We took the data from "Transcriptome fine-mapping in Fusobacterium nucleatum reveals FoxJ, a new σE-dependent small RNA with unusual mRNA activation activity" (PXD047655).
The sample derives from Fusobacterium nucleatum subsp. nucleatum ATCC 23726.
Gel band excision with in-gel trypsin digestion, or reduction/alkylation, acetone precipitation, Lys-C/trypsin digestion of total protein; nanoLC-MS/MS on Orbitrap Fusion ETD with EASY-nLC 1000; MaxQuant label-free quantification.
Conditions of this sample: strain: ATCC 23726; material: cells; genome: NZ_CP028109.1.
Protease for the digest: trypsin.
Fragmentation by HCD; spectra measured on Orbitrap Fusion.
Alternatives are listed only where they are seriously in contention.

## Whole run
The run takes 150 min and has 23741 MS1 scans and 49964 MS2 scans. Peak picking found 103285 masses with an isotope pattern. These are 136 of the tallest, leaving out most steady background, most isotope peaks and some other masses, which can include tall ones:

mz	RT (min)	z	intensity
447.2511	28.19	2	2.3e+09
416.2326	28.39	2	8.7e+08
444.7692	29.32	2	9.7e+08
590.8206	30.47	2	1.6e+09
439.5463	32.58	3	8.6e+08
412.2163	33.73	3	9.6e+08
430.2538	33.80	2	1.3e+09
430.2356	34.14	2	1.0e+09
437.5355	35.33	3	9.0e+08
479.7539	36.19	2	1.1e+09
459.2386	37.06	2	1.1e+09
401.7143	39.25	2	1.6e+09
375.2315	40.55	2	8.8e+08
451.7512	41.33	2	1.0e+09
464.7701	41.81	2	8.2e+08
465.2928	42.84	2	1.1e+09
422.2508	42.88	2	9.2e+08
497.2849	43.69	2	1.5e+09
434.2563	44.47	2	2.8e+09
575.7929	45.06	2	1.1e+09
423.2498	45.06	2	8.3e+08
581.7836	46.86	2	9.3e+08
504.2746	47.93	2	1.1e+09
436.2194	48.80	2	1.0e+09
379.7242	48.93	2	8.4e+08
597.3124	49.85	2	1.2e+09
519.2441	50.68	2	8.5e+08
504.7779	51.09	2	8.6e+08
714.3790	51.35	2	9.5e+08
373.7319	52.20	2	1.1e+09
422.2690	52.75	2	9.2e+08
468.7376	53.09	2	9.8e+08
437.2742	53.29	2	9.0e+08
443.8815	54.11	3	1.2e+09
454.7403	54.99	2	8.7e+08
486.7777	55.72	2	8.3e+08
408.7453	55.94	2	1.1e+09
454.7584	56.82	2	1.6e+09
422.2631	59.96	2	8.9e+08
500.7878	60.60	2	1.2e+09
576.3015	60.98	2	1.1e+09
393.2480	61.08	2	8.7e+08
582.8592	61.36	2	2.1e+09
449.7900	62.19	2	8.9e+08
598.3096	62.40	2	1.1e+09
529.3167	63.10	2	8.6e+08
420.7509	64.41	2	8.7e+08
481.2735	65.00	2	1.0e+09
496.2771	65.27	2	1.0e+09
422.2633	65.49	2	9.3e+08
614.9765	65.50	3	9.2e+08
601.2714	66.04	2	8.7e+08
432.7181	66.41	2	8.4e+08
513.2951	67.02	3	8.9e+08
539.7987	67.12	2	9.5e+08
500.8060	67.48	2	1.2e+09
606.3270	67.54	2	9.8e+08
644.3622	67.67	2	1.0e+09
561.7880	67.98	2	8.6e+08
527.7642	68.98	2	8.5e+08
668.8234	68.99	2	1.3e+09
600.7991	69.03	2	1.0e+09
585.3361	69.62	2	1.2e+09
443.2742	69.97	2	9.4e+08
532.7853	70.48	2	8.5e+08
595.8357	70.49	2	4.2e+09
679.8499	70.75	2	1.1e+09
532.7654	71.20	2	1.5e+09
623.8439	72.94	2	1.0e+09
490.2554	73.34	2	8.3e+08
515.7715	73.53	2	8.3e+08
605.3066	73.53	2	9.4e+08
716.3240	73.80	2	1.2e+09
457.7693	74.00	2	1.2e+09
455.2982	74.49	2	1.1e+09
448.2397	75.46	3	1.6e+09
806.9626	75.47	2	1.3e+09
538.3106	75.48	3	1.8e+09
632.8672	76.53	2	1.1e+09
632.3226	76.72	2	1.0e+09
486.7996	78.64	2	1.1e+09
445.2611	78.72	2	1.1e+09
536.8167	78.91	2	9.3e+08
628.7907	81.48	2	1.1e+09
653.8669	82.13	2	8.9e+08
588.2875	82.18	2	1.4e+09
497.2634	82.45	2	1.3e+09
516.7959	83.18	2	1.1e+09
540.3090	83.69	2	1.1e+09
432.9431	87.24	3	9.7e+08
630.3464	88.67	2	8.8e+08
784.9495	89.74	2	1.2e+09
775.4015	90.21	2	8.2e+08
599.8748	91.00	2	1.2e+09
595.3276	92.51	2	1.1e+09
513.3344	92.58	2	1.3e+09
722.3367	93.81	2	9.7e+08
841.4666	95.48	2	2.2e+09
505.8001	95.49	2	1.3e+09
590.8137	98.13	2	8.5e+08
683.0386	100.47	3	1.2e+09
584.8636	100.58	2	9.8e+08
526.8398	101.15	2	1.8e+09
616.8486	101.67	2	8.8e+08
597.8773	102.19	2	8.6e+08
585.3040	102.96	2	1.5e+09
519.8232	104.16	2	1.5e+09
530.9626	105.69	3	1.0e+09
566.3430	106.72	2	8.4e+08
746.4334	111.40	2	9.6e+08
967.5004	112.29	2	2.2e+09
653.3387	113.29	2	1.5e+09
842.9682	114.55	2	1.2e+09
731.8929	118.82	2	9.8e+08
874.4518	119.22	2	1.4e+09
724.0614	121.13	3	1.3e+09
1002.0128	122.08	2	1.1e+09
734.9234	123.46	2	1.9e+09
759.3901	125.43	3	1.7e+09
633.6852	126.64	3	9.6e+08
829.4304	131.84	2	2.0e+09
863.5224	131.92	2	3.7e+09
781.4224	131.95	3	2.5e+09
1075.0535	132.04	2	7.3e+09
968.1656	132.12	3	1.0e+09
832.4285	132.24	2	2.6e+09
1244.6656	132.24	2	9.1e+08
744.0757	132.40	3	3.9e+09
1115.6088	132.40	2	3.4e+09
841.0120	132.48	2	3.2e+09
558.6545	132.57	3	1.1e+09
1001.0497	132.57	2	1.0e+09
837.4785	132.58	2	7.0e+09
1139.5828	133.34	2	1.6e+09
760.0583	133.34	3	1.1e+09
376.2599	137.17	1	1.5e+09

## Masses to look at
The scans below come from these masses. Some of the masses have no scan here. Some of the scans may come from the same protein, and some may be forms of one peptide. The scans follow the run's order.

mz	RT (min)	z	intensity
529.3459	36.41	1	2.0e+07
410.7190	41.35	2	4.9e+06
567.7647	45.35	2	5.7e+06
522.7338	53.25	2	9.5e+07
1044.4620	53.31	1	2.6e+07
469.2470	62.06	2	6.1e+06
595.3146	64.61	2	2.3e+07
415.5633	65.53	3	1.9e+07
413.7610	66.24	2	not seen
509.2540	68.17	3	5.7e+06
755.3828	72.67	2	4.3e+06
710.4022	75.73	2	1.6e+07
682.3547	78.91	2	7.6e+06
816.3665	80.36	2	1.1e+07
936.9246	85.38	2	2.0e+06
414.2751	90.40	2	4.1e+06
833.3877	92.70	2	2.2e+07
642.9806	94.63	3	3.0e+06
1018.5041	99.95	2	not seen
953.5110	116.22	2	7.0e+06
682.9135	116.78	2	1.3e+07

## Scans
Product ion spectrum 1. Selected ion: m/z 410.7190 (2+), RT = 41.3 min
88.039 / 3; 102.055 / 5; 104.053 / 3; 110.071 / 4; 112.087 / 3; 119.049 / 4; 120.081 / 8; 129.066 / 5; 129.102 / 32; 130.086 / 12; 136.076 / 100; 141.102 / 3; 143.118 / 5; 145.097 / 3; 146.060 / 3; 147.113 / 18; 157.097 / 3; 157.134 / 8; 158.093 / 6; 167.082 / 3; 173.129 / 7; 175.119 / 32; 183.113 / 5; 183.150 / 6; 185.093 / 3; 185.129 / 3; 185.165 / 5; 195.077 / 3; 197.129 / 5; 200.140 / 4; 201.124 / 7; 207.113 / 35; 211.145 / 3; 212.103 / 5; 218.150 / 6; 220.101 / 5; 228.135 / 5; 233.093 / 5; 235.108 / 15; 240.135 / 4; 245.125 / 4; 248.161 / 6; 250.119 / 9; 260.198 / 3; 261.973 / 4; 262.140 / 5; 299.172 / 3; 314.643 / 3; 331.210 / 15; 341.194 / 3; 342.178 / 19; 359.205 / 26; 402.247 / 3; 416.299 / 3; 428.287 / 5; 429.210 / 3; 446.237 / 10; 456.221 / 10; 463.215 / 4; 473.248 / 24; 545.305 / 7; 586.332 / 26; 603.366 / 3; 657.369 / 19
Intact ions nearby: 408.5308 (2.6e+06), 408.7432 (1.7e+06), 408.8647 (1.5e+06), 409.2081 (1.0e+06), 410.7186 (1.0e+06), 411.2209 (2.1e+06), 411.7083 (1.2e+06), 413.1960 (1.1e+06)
Matches: {"YAINPSR": 0.99}
Explained peaks: 175.119 y1 | 359.205 y3 | 473.248 y4 | 586.332 y5 | 657.369 y6 | 235.108 b2 | 158.093 y1-NH3 | 245.125 y2-NH3 | 341.194 y3-H2O | 342.178 y3-NH3 | 456.221 y4-NH3 | 207.113 a2 | 157.097 PS-CO internal | 157.134 AI-CO internal | 167.082 PS-H2O internal | 185.093 PS internal | 185.129 AI internal | 200.140 IN-CO internal | 212.103 NP internal | 228.135 IN internal | 299.172 AIN internal | 112.087 immonium R-NH3 | 136.076 immonium Y

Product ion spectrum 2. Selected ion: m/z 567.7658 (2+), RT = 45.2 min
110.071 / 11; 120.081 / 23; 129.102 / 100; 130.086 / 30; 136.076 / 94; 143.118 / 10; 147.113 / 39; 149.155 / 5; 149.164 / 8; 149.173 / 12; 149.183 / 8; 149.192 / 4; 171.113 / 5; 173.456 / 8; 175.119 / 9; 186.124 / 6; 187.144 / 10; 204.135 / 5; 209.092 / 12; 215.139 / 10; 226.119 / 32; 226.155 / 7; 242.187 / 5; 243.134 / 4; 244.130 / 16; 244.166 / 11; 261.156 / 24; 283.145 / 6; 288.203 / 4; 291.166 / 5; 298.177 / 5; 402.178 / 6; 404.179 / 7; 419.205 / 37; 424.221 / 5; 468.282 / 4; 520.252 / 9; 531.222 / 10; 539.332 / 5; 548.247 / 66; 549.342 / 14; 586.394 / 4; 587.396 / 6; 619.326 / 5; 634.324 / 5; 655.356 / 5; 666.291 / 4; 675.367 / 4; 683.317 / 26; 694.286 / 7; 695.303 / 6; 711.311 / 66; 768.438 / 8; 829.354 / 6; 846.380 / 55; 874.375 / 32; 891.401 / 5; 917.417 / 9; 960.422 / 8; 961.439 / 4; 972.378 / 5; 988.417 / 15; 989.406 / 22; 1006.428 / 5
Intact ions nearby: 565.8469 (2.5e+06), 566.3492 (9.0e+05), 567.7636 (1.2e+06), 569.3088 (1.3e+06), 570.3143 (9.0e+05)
Matches: {"RFDEYYNK": 0.99}
Explained peaks: 147.113 y1 | 261.156 y2 | 424.221 y3 | 419.205 b3 | 548.247 b4 | 711.311 b5 | 874.375 b6 | 988.417 b7 | 129.102 y1-H2O | 130.086 y1-NH3 | 244.130 y2-NH3 | 402.178 b3-NH3 | 531.222 b4-NH3 | 694.286 b5-NH3 | 520.252 a4 | 683.317 a5 | 846.380 a6 | 960.422 a7 | 120.081 immonium F | 136.076 immonium Y

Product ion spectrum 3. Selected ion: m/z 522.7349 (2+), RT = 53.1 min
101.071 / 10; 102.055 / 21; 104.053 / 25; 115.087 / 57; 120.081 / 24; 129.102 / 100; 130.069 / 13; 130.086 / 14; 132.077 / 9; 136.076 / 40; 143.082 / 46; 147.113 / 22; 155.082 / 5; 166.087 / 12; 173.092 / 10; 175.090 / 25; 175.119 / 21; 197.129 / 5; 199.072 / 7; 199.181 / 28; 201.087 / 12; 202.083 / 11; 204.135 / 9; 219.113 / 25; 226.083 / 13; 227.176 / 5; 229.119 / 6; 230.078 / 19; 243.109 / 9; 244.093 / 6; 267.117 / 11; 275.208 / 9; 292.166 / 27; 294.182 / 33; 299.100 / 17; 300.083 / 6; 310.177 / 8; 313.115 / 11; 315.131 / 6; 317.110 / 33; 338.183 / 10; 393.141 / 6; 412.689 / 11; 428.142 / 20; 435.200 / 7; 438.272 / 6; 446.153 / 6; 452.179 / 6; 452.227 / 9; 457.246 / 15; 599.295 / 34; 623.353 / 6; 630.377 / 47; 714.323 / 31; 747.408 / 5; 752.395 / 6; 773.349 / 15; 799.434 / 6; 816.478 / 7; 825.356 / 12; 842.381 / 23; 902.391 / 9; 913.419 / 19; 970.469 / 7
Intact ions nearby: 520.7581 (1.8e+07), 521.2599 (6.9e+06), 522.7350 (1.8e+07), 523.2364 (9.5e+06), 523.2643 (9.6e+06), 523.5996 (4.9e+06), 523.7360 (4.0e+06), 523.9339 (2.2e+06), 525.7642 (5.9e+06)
Matches: {"AAESNDYKF": 0.90, "MAQDFNYR": 0.05}
More than one peptide fits the precursor and some of the fragments.
Explained peaks (first sequence): 166.087 y1 | 294.182 y2 | 457.246 y3 | 773.349 y6 | 902.391 y7 | 143.082 b2 | 115.087 a2 | 299.100 SND-H2O internal | 317.110 SND internal | 393.141 NDY internal | 446.153 ESND internal | 102.055 immonium E | 120.081 immonium F | 136.076 immonium Y
Probably mixed in: IINQESMENAYKK/3 at m/z 523.26, with 147.113 y1 | 227.176 b2 | 275.208 y2 | 438.272 y3 | 623.353 y5 | 752.395 y6 | 970.469 y8

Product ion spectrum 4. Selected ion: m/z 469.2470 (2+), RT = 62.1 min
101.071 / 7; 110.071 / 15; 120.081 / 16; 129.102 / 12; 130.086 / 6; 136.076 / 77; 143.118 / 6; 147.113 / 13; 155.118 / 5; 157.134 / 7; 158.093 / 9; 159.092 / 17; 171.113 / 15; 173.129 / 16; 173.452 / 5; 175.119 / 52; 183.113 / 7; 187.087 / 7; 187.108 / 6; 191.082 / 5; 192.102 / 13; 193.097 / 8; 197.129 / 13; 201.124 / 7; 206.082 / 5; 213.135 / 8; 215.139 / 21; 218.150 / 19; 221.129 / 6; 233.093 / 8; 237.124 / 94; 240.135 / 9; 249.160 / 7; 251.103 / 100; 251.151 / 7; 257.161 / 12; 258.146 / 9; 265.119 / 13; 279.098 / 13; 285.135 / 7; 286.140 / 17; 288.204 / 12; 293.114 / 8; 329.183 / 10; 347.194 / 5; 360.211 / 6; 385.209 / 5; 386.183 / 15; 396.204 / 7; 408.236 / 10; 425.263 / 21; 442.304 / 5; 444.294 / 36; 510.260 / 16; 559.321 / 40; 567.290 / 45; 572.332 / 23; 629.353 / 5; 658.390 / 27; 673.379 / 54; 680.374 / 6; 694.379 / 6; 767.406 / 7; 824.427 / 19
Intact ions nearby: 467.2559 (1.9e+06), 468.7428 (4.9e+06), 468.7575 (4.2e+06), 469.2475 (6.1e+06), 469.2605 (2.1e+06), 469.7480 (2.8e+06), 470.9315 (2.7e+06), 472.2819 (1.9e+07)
Matches: {"TYTFHLR": 0.99}
Explained peaks: 175.119 y1 | 288.204 y2 | 425.263 y3 | 572.332 y4 | 673.379 y5 | 265.119 b2 | 158.093 y1-NH3 | 408.236 y3-NH3 | 237.124 a2 | 386.183 TFH internal | 110.071 immonium H | 120.081 immonium F | 136.076 immonium Y
Probably mixed in: LGSIGFTSR/2 at m/z 469.26, with 171.113 b2 | 258.146 b3 | 567.290 y5 | 680.374 y6 | 767.406 y7 | 824.427 y8

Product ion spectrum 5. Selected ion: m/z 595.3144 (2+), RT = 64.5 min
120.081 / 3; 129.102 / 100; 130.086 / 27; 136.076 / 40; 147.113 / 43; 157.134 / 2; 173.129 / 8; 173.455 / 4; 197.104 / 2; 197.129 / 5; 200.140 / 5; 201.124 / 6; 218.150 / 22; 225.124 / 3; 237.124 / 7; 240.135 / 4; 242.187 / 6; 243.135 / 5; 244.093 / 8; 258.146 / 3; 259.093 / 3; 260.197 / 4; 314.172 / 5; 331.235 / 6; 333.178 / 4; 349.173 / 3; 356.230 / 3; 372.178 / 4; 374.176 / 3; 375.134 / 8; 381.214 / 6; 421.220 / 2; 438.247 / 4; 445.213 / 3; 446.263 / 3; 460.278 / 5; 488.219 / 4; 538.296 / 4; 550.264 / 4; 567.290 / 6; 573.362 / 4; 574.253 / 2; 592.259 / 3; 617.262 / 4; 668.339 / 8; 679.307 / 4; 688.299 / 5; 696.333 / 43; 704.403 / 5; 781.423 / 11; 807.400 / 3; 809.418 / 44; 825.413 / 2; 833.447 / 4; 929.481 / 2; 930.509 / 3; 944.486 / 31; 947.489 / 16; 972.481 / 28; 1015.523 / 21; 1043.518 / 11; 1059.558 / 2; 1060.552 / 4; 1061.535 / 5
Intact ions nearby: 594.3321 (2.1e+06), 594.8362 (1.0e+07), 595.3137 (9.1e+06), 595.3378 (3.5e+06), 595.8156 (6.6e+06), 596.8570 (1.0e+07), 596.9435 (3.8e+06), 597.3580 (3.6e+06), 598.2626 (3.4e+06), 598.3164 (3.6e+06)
Matches: {"[Gln->pyro-Glu]-QLGREELYAK": 0.99}
Explained peaks: 147.113 y1 | 218.150 y2 | 381.214 y3 | 225.124 b2 | 438.247 b4 | 567.290 b5 | 696.333 b6 | 809.418 b7 | 972.481 b8 | 1043.518 b9 | 129.102 y1-H2O | 130.086 y1-NH3 | 200.140 y2-H2O | 201.124 y2-NH3 | 947.489 y8-H2O | 421.220 b4-NH3 | 550.264 b5-NH3 | 679.307 b6-NH3 | 197.129 a2 | 668.339 a6 | 781.423 a7 | 944.486 a8 | 1015.523 a9 | 243.135 EL internal | 259.093 EE internal | 372.178 EEL internal | 136.076 immonium Y
Probably mixed in: LKNEMLEAIK/2 at m/z 594.84, with 242.187 b2 | 260.197 y2 | 331.235 y3 | 356.230 b3 | 460.278 y4 | 573.362 y5 | 704.403 y6 | 833.447 y7 | 929.481 b8

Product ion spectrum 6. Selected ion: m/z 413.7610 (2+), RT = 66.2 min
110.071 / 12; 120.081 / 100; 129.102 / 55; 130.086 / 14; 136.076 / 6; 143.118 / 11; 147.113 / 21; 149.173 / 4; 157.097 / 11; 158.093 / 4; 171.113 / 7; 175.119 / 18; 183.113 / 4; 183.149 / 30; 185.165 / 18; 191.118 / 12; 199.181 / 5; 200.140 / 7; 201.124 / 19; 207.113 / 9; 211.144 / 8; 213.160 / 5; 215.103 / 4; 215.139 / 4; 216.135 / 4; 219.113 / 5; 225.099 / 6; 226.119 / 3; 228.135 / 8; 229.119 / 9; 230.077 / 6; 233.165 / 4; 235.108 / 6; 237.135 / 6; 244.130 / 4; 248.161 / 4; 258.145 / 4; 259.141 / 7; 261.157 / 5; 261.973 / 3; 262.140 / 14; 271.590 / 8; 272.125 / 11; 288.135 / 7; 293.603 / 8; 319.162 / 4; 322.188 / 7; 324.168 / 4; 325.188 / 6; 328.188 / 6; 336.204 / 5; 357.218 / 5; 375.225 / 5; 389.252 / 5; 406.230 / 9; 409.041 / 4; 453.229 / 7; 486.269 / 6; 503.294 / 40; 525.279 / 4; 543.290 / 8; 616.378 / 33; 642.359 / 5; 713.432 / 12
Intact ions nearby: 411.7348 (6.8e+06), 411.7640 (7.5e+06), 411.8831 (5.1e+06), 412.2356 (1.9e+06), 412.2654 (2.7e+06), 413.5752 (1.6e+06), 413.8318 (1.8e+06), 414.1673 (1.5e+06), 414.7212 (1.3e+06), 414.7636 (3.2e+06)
Matches: {"LPINITR": 0.99}
Explained peaks: 175.119 y1 | 389.252 y3 | 503.294 y4 | 616.378 y5 | 713.432 y6 | 357.218 y6++ | 211.144 b2 | 158.093 y1-NH3 | 259.141 y2-NH3 | 486.269 y4-NH3 | 183.149 a2 | 325.188 PIN internal

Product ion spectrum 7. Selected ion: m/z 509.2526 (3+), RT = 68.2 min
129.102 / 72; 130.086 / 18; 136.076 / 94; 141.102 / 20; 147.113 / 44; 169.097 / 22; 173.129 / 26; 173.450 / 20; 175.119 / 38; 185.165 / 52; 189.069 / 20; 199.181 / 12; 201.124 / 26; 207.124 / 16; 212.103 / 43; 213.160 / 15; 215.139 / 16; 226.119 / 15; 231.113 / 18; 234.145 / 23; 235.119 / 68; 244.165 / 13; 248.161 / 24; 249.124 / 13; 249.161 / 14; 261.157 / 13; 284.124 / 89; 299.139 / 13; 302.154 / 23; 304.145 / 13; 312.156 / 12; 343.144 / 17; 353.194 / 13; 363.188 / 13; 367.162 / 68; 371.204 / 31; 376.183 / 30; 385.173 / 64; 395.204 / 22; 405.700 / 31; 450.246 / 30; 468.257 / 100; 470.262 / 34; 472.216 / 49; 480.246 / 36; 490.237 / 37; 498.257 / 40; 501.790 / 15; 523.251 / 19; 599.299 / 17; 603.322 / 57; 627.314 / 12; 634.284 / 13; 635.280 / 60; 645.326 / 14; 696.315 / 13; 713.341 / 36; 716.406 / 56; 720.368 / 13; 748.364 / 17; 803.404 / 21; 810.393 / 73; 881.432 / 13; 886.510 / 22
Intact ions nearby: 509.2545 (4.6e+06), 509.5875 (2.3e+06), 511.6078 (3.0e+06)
Matches: {"PADTIFAPNMPHSK": 0.99}
Explained peaks: 147.113 y1 | 234.145 y2 | 371.204 y3 | 468.257 y4 | 599.299 y5 | 713.341 y6 | 810.393 y7 | 405.700 y7++ | 881.432 y8 | 169.097 b2 | 284.124 b3 | 385.173 b4 | 498.257 b5 | 645.326 b6 | 129.102 y1-H2O | 130.086 y1-NH3 | 353.194 y3-H2O | 450.246 y4-H2O | 226.119 y4-NH3++ | 696.315 y6-NH3 | 367.162 b4-H2O | 480.246 b5-H2O | 627.314 b6-H2O | 141.102 a2 | 470.262 a5 | 207.124 PH-CO internal | 212.103 PN internal | 215.139 TI internal | 235.119 PH internal | 343.144 PNM internal

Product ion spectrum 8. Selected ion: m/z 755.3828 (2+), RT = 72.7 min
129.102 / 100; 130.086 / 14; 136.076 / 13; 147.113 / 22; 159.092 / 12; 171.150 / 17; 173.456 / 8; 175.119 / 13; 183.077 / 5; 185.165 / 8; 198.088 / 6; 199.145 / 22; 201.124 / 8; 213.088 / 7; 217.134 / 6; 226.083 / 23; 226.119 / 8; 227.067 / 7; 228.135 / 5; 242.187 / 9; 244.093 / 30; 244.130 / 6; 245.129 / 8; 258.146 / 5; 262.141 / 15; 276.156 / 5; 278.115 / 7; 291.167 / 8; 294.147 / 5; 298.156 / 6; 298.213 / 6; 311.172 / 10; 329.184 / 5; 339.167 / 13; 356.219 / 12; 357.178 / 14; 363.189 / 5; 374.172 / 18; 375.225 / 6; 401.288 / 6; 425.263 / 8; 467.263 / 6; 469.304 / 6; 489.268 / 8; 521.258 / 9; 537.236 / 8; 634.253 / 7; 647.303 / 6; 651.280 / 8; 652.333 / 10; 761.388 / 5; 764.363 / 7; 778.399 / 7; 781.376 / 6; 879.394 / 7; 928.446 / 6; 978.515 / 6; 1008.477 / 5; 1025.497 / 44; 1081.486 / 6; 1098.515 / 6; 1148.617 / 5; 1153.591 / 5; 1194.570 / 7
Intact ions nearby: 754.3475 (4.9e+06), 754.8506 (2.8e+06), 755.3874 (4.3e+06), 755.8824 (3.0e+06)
Matches: {"QDLKPFEYNLDK": 0.99}
Explained peaks: 147.113 y1 | 262.141 y2 | 375.225 y3 | 489.268 y4 | 652.333 y5 | 781.376 y6 | 928.446 y7 | 1025.497 y8 | 1153.591 y9 | 244.093 b2 | 357.178 b3 | 129.102 y1-H2O | 130.086 y1-NH3 | 244.130 y2-H2O | 1008.477 y8-NH3 | 226.083 b2-H2O | 227.067 b2-NH3 | 339.167 b3-H2O | 467.263 b4-H2O | 329.184 a3 | 374.172 PFE internal | 537.236 PFEY internal | 651.280 PFEYN internal | 764.363 PFEYNL internal | 136.076 immonium Y

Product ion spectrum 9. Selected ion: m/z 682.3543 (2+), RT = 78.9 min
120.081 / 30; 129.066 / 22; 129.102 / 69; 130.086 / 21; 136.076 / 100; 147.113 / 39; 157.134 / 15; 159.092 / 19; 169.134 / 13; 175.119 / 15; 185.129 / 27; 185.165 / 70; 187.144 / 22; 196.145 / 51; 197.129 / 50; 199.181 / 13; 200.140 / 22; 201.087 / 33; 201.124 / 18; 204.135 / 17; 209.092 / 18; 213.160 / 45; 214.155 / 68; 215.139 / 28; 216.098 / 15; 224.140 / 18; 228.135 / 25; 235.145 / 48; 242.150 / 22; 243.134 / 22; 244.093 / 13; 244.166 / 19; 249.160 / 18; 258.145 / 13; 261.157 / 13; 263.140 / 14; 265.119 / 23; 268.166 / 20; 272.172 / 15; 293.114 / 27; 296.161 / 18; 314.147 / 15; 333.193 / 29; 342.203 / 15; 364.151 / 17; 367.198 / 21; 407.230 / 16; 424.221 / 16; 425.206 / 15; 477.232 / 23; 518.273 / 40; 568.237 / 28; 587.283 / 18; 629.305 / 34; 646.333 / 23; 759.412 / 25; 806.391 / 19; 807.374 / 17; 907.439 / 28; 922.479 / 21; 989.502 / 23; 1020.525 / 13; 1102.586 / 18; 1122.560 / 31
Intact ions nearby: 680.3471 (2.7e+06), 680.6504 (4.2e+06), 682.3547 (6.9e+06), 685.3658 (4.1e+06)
Matches: {"QIAEYIQGQWK": 0.99}
Explained peaks: 147.113 y1 | 333.193 y2 | 518.273 y4 | 646.333 y5 | 759.412 y6 | 922.479 y7 | 1122.560 y9 | 242.150 b2 | 129.102 y1-H2O | 130.086 y1-NH3 | 629.305 y5-NH3 | 224.140 b2-H2O | 296.161 b3-NH3 | 424.221 b4-H2O | 425.206 b4-NH3 | 587.283 b5-H2O | 214.155 a2 | 314.147 QGQ internal | 364.151 AEY internal | 477.232 IAEY internal | 136.076 immonium Y | 159.092 immonium W

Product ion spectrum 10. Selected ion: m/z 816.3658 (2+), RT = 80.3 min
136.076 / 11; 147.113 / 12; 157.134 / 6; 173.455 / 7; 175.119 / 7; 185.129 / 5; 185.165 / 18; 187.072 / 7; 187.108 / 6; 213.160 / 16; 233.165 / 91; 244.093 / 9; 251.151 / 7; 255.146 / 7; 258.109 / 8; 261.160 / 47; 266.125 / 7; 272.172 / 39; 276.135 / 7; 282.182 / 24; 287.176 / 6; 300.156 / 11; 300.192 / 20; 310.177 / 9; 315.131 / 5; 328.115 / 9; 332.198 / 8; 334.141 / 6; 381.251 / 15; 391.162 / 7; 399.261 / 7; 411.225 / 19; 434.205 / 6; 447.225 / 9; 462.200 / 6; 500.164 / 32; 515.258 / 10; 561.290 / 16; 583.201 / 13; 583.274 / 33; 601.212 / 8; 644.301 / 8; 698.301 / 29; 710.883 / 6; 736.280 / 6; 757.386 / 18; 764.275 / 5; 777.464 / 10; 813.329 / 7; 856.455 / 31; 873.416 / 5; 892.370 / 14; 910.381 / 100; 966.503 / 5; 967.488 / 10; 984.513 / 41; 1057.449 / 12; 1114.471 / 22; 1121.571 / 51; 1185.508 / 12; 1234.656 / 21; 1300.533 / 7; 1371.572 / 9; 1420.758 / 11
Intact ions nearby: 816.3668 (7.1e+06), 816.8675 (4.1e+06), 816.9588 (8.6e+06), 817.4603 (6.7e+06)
Matches: {"FLADAGFPDDGDTYK": 0.99}
Explained peaks: 147.113 y1 | 310.177 y2 | 411.225 y3 | 583.274 y5 | 698.301 y6 | 813.329 y7 | 910.381 y8 | 1057.449 y9 | 1114.471 y10 | 1185.508 y11 | 1300.533 y12 | 1371.572 y13 | 261.160 b2 | 332.198 b3 | 447.225 b4 | 892.370 y8-H2O | 233.165 a2 | 157.134 LA-CO internal | 185.129 LA internal | 187.072 AD internal | 244.093 DAG internal | 258.109 ADA internal | 276.135 AGF internal | 300.156 LAD internal | 315.131 ADAG internal | 328.115 PDD internal | 391.162 DAGF internal | 500.164 PDDGD internal | 601.212 PDDGDT internal | 136.076 immonium Y
Probably mixed in: VISVLHQVIENEPR/2 at m/z 816.96, with 175.119 y1 | 213.160 b2 | 272.172 y2 | 300.192 b3 | 399.261 b4 | 515.258 y4 | 644.301 y5 | 757.386 y6 | 777.464 b7 | 856.455 y7 | 984.513 y8 | 1121.571 y9 | 1234.656 y10 | 1420.758 y12

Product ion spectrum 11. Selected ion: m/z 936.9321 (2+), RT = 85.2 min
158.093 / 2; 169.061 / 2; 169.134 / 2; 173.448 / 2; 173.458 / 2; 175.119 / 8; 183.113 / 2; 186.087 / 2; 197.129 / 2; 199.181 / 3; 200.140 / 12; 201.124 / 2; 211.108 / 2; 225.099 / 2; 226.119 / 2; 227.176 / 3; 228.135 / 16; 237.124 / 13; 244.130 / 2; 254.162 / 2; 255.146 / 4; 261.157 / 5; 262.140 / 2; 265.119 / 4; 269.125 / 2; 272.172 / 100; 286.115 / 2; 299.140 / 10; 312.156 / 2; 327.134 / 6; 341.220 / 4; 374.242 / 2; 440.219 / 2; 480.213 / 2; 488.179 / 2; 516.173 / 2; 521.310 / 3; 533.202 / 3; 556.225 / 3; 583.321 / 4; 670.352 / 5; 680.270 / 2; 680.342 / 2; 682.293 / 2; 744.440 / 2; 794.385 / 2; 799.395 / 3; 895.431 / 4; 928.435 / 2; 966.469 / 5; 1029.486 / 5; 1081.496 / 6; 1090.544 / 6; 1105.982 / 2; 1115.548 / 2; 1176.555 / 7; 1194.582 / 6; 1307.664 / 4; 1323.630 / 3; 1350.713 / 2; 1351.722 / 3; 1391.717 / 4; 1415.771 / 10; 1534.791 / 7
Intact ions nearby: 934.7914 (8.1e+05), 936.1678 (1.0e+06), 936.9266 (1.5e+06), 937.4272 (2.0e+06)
Matches: {"TYGNNFFTEESPVDPR": 0.90}
Explained peaks: 175.119 y1 | 272.172 y2 | 583.321 y5 | 670.352 y6 | 799.395 y7 | 928.435 y8 | 1029.486 y9 | 1176.555 y10 | 1323.630 y11 | 265.119 b2 | 158.093 y1-NH3 | 254.162 y2-H2O | 255.146 y2-NH3 | 533.202 b5-NH3 | 680.270 b6-NH3 | 237.124 a2 | 169.134 PV-CO internal | 197.129 PV internal | 286.115 GNN internal | 312.156 PVD internal

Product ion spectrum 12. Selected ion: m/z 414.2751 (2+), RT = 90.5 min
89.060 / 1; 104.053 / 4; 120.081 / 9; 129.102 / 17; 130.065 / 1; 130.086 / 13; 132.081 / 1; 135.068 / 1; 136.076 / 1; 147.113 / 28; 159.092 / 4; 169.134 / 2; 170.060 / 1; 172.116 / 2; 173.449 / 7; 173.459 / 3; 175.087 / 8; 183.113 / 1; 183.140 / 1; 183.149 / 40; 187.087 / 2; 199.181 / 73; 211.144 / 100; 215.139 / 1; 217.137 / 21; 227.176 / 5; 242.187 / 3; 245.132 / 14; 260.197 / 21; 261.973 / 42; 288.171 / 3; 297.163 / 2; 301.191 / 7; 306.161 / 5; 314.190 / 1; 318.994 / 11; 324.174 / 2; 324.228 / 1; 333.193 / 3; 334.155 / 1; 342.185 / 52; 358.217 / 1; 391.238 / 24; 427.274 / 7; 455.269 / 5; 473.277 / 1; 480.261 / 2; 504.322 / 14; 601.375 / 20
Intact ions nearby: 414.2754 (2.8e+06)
Matches: {"LIPLMIK": 0.95}
Explained peaks: 147.113 y1 | 260.197 y2 | 391.238 y3 | 504.322 y4 | 601.375 y5 | 301.191 y5++ | 227.176 b2 | 324.228 b3 | 129.102 y1-H2O | 130.086 y1-NH3 | 242.187 y2-H2O | 199.181 a2 | 342.185 PLM internal | 358.217 LMI internal | 455.269 IPLM internal | 104.053 immonium M

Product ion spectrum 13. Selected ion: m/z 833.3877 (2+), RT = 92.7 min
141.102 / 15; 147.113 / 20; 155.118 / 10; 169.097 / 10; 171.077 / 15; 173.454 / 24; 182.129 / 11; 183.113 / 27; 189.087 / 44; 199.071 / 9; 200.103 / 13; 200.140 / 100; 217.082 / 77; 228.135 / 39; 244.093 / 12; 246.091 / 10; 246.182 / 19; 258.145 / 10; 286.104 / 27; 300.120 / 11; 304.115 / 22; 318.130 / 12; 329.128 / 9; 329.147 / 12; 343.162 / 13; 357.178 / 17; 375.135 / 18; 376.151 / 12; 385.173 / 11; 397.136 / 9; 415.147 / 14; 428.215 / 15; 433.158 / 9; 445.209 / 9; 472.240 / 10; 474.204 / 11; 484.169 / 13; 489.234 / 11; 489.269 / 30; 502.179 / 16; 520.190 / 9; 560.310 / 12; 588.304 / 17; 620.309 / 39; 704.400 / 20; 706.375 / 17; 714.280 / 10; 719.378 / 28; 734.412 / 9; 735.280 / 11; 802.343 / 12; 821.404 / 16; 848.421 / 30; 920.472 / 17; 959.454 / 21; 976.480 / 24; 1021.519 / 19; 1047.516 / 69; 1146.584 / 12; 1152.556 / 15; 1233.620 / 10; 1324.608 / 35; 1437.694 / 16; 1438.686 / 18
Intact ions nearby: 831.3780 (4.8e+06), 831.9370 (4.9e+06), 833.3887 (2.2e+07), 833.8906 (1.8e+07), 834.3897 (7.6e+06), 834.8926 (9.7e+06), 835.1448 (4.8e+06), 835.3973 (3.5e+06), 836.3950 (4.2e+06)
Matches: {"SETDSVAQEVMNEVK": 0.99}
Explained peaks: 147.113 y1 | 246.182 y2 | 489.269 y4 | 620.309 y5 | 719.378 y6 | 848.421 y7 | 976.480 y8 | 1047.516 y9 | 1146.584 y10 | 1233.620 y11 | 217.082 b2 | 318.130 b3 | 433.158 b4 | 520.190 b5 | 472.240 y4-NH3 | 959.454 y8-NH3 | 199.071 b2-H2O | 300.120 b3-H2O | 415.147 b4-H2O | 502.179 b5-H2O | 189.087 a2 | 200.103 AQ internal | 244.093 NE internal | 246.091 MN internal | 258.145 SVA internal | 286.104 TDS-H2O internal | 304.115 TDS internal | 329.147 AQE internal | 343.162 NEV internal | 357.178 QEV internal | 375.135 MNE internal | 428.215 VAQE internal | 474.204 EVMN internal

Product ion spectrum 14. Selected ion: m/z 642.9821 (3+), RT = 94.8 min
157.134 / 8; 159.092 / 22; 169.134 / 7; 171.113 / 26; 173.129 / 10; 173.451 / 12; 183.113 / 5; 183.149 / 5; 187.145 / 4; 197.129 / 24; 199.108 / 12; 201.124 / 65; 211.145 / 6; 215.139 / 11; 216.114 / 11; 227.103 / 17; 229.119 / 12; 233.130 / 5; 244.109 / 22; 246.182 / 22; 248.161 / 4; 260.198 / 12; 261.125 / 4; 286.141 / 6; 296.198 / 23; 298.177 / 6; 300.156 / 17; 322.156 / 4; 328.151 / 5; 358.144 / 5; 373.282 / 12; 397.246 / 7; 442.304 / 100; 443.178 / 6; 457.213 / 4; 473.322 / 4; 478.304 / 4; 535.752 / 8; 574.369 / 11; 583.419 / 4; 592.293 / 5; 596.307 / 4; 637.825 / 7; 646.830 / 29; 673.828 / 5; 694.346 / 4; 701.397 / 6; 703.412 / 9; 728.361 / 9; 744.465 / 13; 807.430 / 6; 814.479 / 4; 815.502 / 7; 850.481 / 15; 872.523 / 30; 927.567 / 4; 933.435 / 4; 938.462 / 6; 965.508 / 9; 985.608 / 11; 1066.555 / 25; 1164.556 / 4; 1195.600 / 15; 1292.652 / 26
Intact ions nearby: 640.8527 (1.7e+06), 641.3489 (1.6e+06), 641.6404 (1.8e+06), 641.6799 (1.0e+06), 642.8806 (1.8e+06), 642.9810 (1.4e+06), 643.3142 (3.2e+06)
Matches: {"DLGWYPETDFETGIRK": 0.99}
Explained peaks: 473.322 y4 | 574.369 y5 | 703.412 y6 | 850.481 y7 | 965.508 y8 | 1066.555 y9 | 1195.600 y10 | 1292.652 y11 | 646.830 y11++ | 728.361 y12++ | 229.119 b2 | 286.141 b3 | 637.825 y11-H2O++ | 201.124 a2 | 328.151 PET internal | 443.178 PETD internal | 159.092 immonium W

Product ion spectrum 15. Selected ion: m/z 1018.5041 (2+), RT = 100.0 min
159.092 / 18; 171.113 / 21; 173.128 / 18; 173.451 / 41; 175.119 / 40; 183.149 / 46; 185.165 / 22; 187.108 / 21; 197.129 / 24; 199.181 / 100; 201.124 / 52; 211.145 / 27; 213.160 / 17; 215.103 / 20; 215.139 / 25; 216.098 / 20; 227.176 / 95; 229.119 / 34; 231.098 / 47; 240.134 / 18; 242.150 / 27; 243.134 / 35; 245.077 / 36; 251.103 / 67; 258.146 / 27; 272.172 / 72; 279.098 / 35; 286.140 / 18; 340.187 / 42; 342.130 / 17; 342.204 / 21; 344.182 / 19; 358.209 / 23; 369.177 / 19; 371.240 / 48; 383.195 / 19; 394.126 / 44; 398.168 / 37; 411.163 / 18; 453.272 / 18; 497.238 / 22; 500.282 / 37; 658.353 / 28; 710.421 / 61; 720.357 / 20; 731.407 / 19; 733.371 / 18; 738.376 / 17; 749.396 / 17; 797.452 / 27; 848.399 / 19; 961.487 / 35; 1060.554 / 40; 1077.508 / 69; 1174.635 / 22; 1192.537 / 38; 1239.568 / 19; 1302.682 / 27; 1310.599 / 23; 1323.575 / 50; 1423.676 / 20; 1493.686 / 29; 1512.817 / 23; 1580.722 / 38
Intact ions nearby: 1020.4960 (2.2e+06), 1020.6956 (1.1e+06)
Matches: {"DYDEPIELVIDDEDVKK as its M+1 isotope": 0.85}
Explained peaks: 733.371 y6 | 848.399 y7 | 961.487 y8 | 1060.554 y9 | 1302.682 y11 | 1512.817 y13 | 279.098 b2 | 394.126 b3 | 251.103 a2

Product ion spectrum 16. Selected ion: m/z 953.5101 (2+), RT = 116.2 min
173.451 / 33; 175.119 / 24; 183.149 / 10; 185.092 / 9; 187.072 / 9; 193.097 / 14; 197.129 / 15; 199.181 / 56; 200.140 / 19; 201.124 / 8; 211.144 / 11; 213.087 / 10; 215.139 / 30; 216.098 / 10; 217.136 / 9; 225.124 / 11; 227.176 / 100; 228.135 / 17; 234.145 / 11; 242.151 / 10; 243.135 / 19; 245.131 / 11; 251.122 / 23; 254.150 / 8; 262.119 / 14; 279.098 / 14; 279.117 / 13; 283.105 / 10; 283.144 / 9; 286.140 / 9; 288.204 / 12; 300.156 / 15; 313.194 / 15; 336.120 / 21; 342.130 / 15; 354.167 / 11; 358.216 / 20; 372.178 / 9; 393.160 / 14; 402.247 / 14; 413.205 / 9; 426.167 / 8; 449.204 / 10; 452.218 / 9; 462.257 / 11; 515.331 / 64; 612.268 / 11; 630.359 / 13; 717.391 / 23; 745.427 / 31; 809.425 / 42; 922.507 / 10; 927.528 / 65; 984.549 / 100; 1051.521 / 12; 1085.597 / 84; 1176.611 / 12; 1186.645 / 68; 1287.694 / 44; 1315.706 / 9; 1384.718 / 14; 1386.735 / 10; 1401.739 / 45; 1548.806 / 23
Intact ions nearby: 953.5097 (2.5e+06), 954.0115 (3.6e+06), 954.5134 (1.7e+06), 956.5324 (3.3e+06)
Matches: {"LLMFNTTTGPLSDINLR": 0.99}
Explained peaks: 175.119 y1 | 288.204 y2 | 402.247 y3 | 515.331 y4 | 630.359 y5 | 717.391 y6 | 927.528 y8 | 984.549 y9 | 1085.597 y10 | 1186.645 y11 | 1287.694 y12 | 1401.739 y13 | 1548.806 y14 | 227.176 b2 | 358.216 b3 | 1384.718 y13-NH3 | 199.181 a2 | 183.149 PL-CO internal | 200.140 IN-CO internal | 201.124 LS internal | 211.144 PL internal | 216.098 NT internal | 217.136 LM-CO internal | 228.135 IN internal | 245.131 LM internal | 251.122 MF-CO internal | 262.119 FN internal | 279.117 MF internal | 393.160 MFN internal | 413.205 PLSD internal

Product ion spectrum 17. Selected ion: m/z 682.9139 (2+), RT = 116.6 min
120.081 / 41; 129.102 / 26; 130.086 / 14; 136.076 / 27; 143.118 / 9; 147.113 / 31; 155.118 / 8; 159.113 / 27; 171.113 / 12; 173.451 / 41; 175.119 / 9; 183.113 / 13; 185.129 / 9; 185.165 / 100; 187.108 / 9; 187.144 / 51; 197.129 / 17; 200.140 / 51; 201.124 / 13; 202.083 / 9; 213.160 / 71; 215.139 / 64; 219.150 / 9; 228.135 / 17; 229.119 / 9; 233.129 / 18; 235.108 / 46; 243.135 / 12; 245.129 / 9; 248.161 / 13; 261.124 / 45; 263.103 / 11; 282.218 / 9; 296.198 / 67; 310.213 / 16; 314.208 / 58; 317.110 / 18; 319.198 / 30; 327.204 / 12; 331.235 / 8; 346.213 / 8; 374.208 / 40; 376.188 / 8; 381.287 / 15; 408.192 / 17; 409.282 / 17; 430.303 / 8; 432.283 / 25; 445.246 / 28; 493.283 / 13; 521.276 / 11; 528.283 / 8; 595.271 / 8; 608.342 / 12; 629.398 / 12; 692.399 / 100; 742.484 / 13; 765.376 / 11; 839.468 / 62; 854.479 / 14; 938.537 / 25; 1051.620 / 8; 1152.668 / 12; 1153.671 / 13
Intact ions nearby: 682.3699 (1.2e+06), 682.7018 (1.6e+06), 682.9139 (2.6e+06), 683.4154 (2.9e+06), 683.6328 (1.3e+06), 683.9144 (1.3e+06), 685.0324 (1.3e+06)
Matches: {"VLTLVFPYIATK": 0.99}
Explained peaks: 147.113 y1 | 248.161 y2 | 319.198 y3 | 432.283 y4 | 692.399 y6 | 839.468 y7 | 938.537 y8 | 1051.620 y9 | 1152.668 y10 | 213.160 b2 | 314.208 b3 | 129.102 y1-H2O | 130.086 y1-NH3 | 296.198 b3-H2O | 409.282 b4-H2O | 185.165 a2 | 185.129 IA internal | 187.144 LT-CO internal | 197.129 LT-H2O internal | 215.139 LT internal | 233.129 PY-CO internal | 245.129 FP internal | 261.124 PY internal | 374.208 PYI internal | 408.192 FPY internal | 445.246 PYIA internal | 521.276 FPYI internal | 120.081 immonium F | 136.076 immonium Y | 1153.671 y10 isotope

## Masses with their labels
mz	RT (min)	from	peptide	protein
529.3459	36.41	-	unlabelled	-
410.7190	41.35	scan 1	YAINPSR	rfbB
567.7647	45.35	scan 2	RFDEYYNK	Adhesion protein FadA (A0ABN5J1J2)
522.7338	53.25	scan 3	AAESNDYKF	citD
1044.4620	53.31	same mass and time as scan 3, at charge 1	AAESNDYKF	citD
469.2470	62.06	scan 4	TYTFHLR	nikA
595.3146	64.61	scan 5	[Gln->pyro-Glu]-QLGREELYAK	Adhesion protein FadA (A0ABN5J1J2)
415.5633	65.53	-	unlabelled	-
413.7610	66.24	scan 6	LPINITR	rfbB
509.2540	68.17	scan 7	PADTIFAPNMPHSK	nikA
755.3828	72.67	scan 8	QDLKPFEYNLDK	nikA
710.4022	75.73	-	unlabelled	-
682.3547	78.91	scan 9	QIAEYIQGQWK	nikA
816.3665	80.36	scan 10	FLADAGFPDDGDTYK	nikA
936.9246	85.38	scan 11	TYGNNFFTEESPVDPR	rfbB
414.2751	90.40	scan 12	LIPLMIK	rfbB
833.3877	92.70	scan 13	SETDSVAQEVMNEVK	Adhesion protein FadA (A0ABN5J1J2)
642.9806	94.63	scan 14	DLGWYPETDFETGIRK	rfbB
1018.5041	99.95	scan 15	DYDEPIELVIDDEDVKK as its M+1 isotope	rfbB
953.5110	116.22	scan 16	LLMFNTTTGPLSDINLR	nikA
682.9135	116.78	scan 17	VLTLVFPYIATK	nikA

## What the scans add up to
- Scans 1, 6, 11, 12, 14 and 15: 6 peptides of dTDP-glucose 4,6-dehydratase (rfbB, D5RFF1). These scans cover residues 151-167, 177-192, 215-221, 235-241, 344-350 and 354-369 of its 400 residues.
- Scans 2, 5 and 13: 3 peptides of Adhesion protein FadA (C7Y58_02560, A0ABN5J1J2). These scans cover residues 20-34, 72-81 and 101-108 of its 131 residues.
- Scans 4, 7, 8, 9, 10, 16 and 17: 7 peptides of Nickel ABC transporter, periplasmic nickel-binding protein (nikA, D5RAX1). These scans cover residues 95-101, 174-188, 283-299, 322-347, 370-381 and 386-396 of its 534 residues.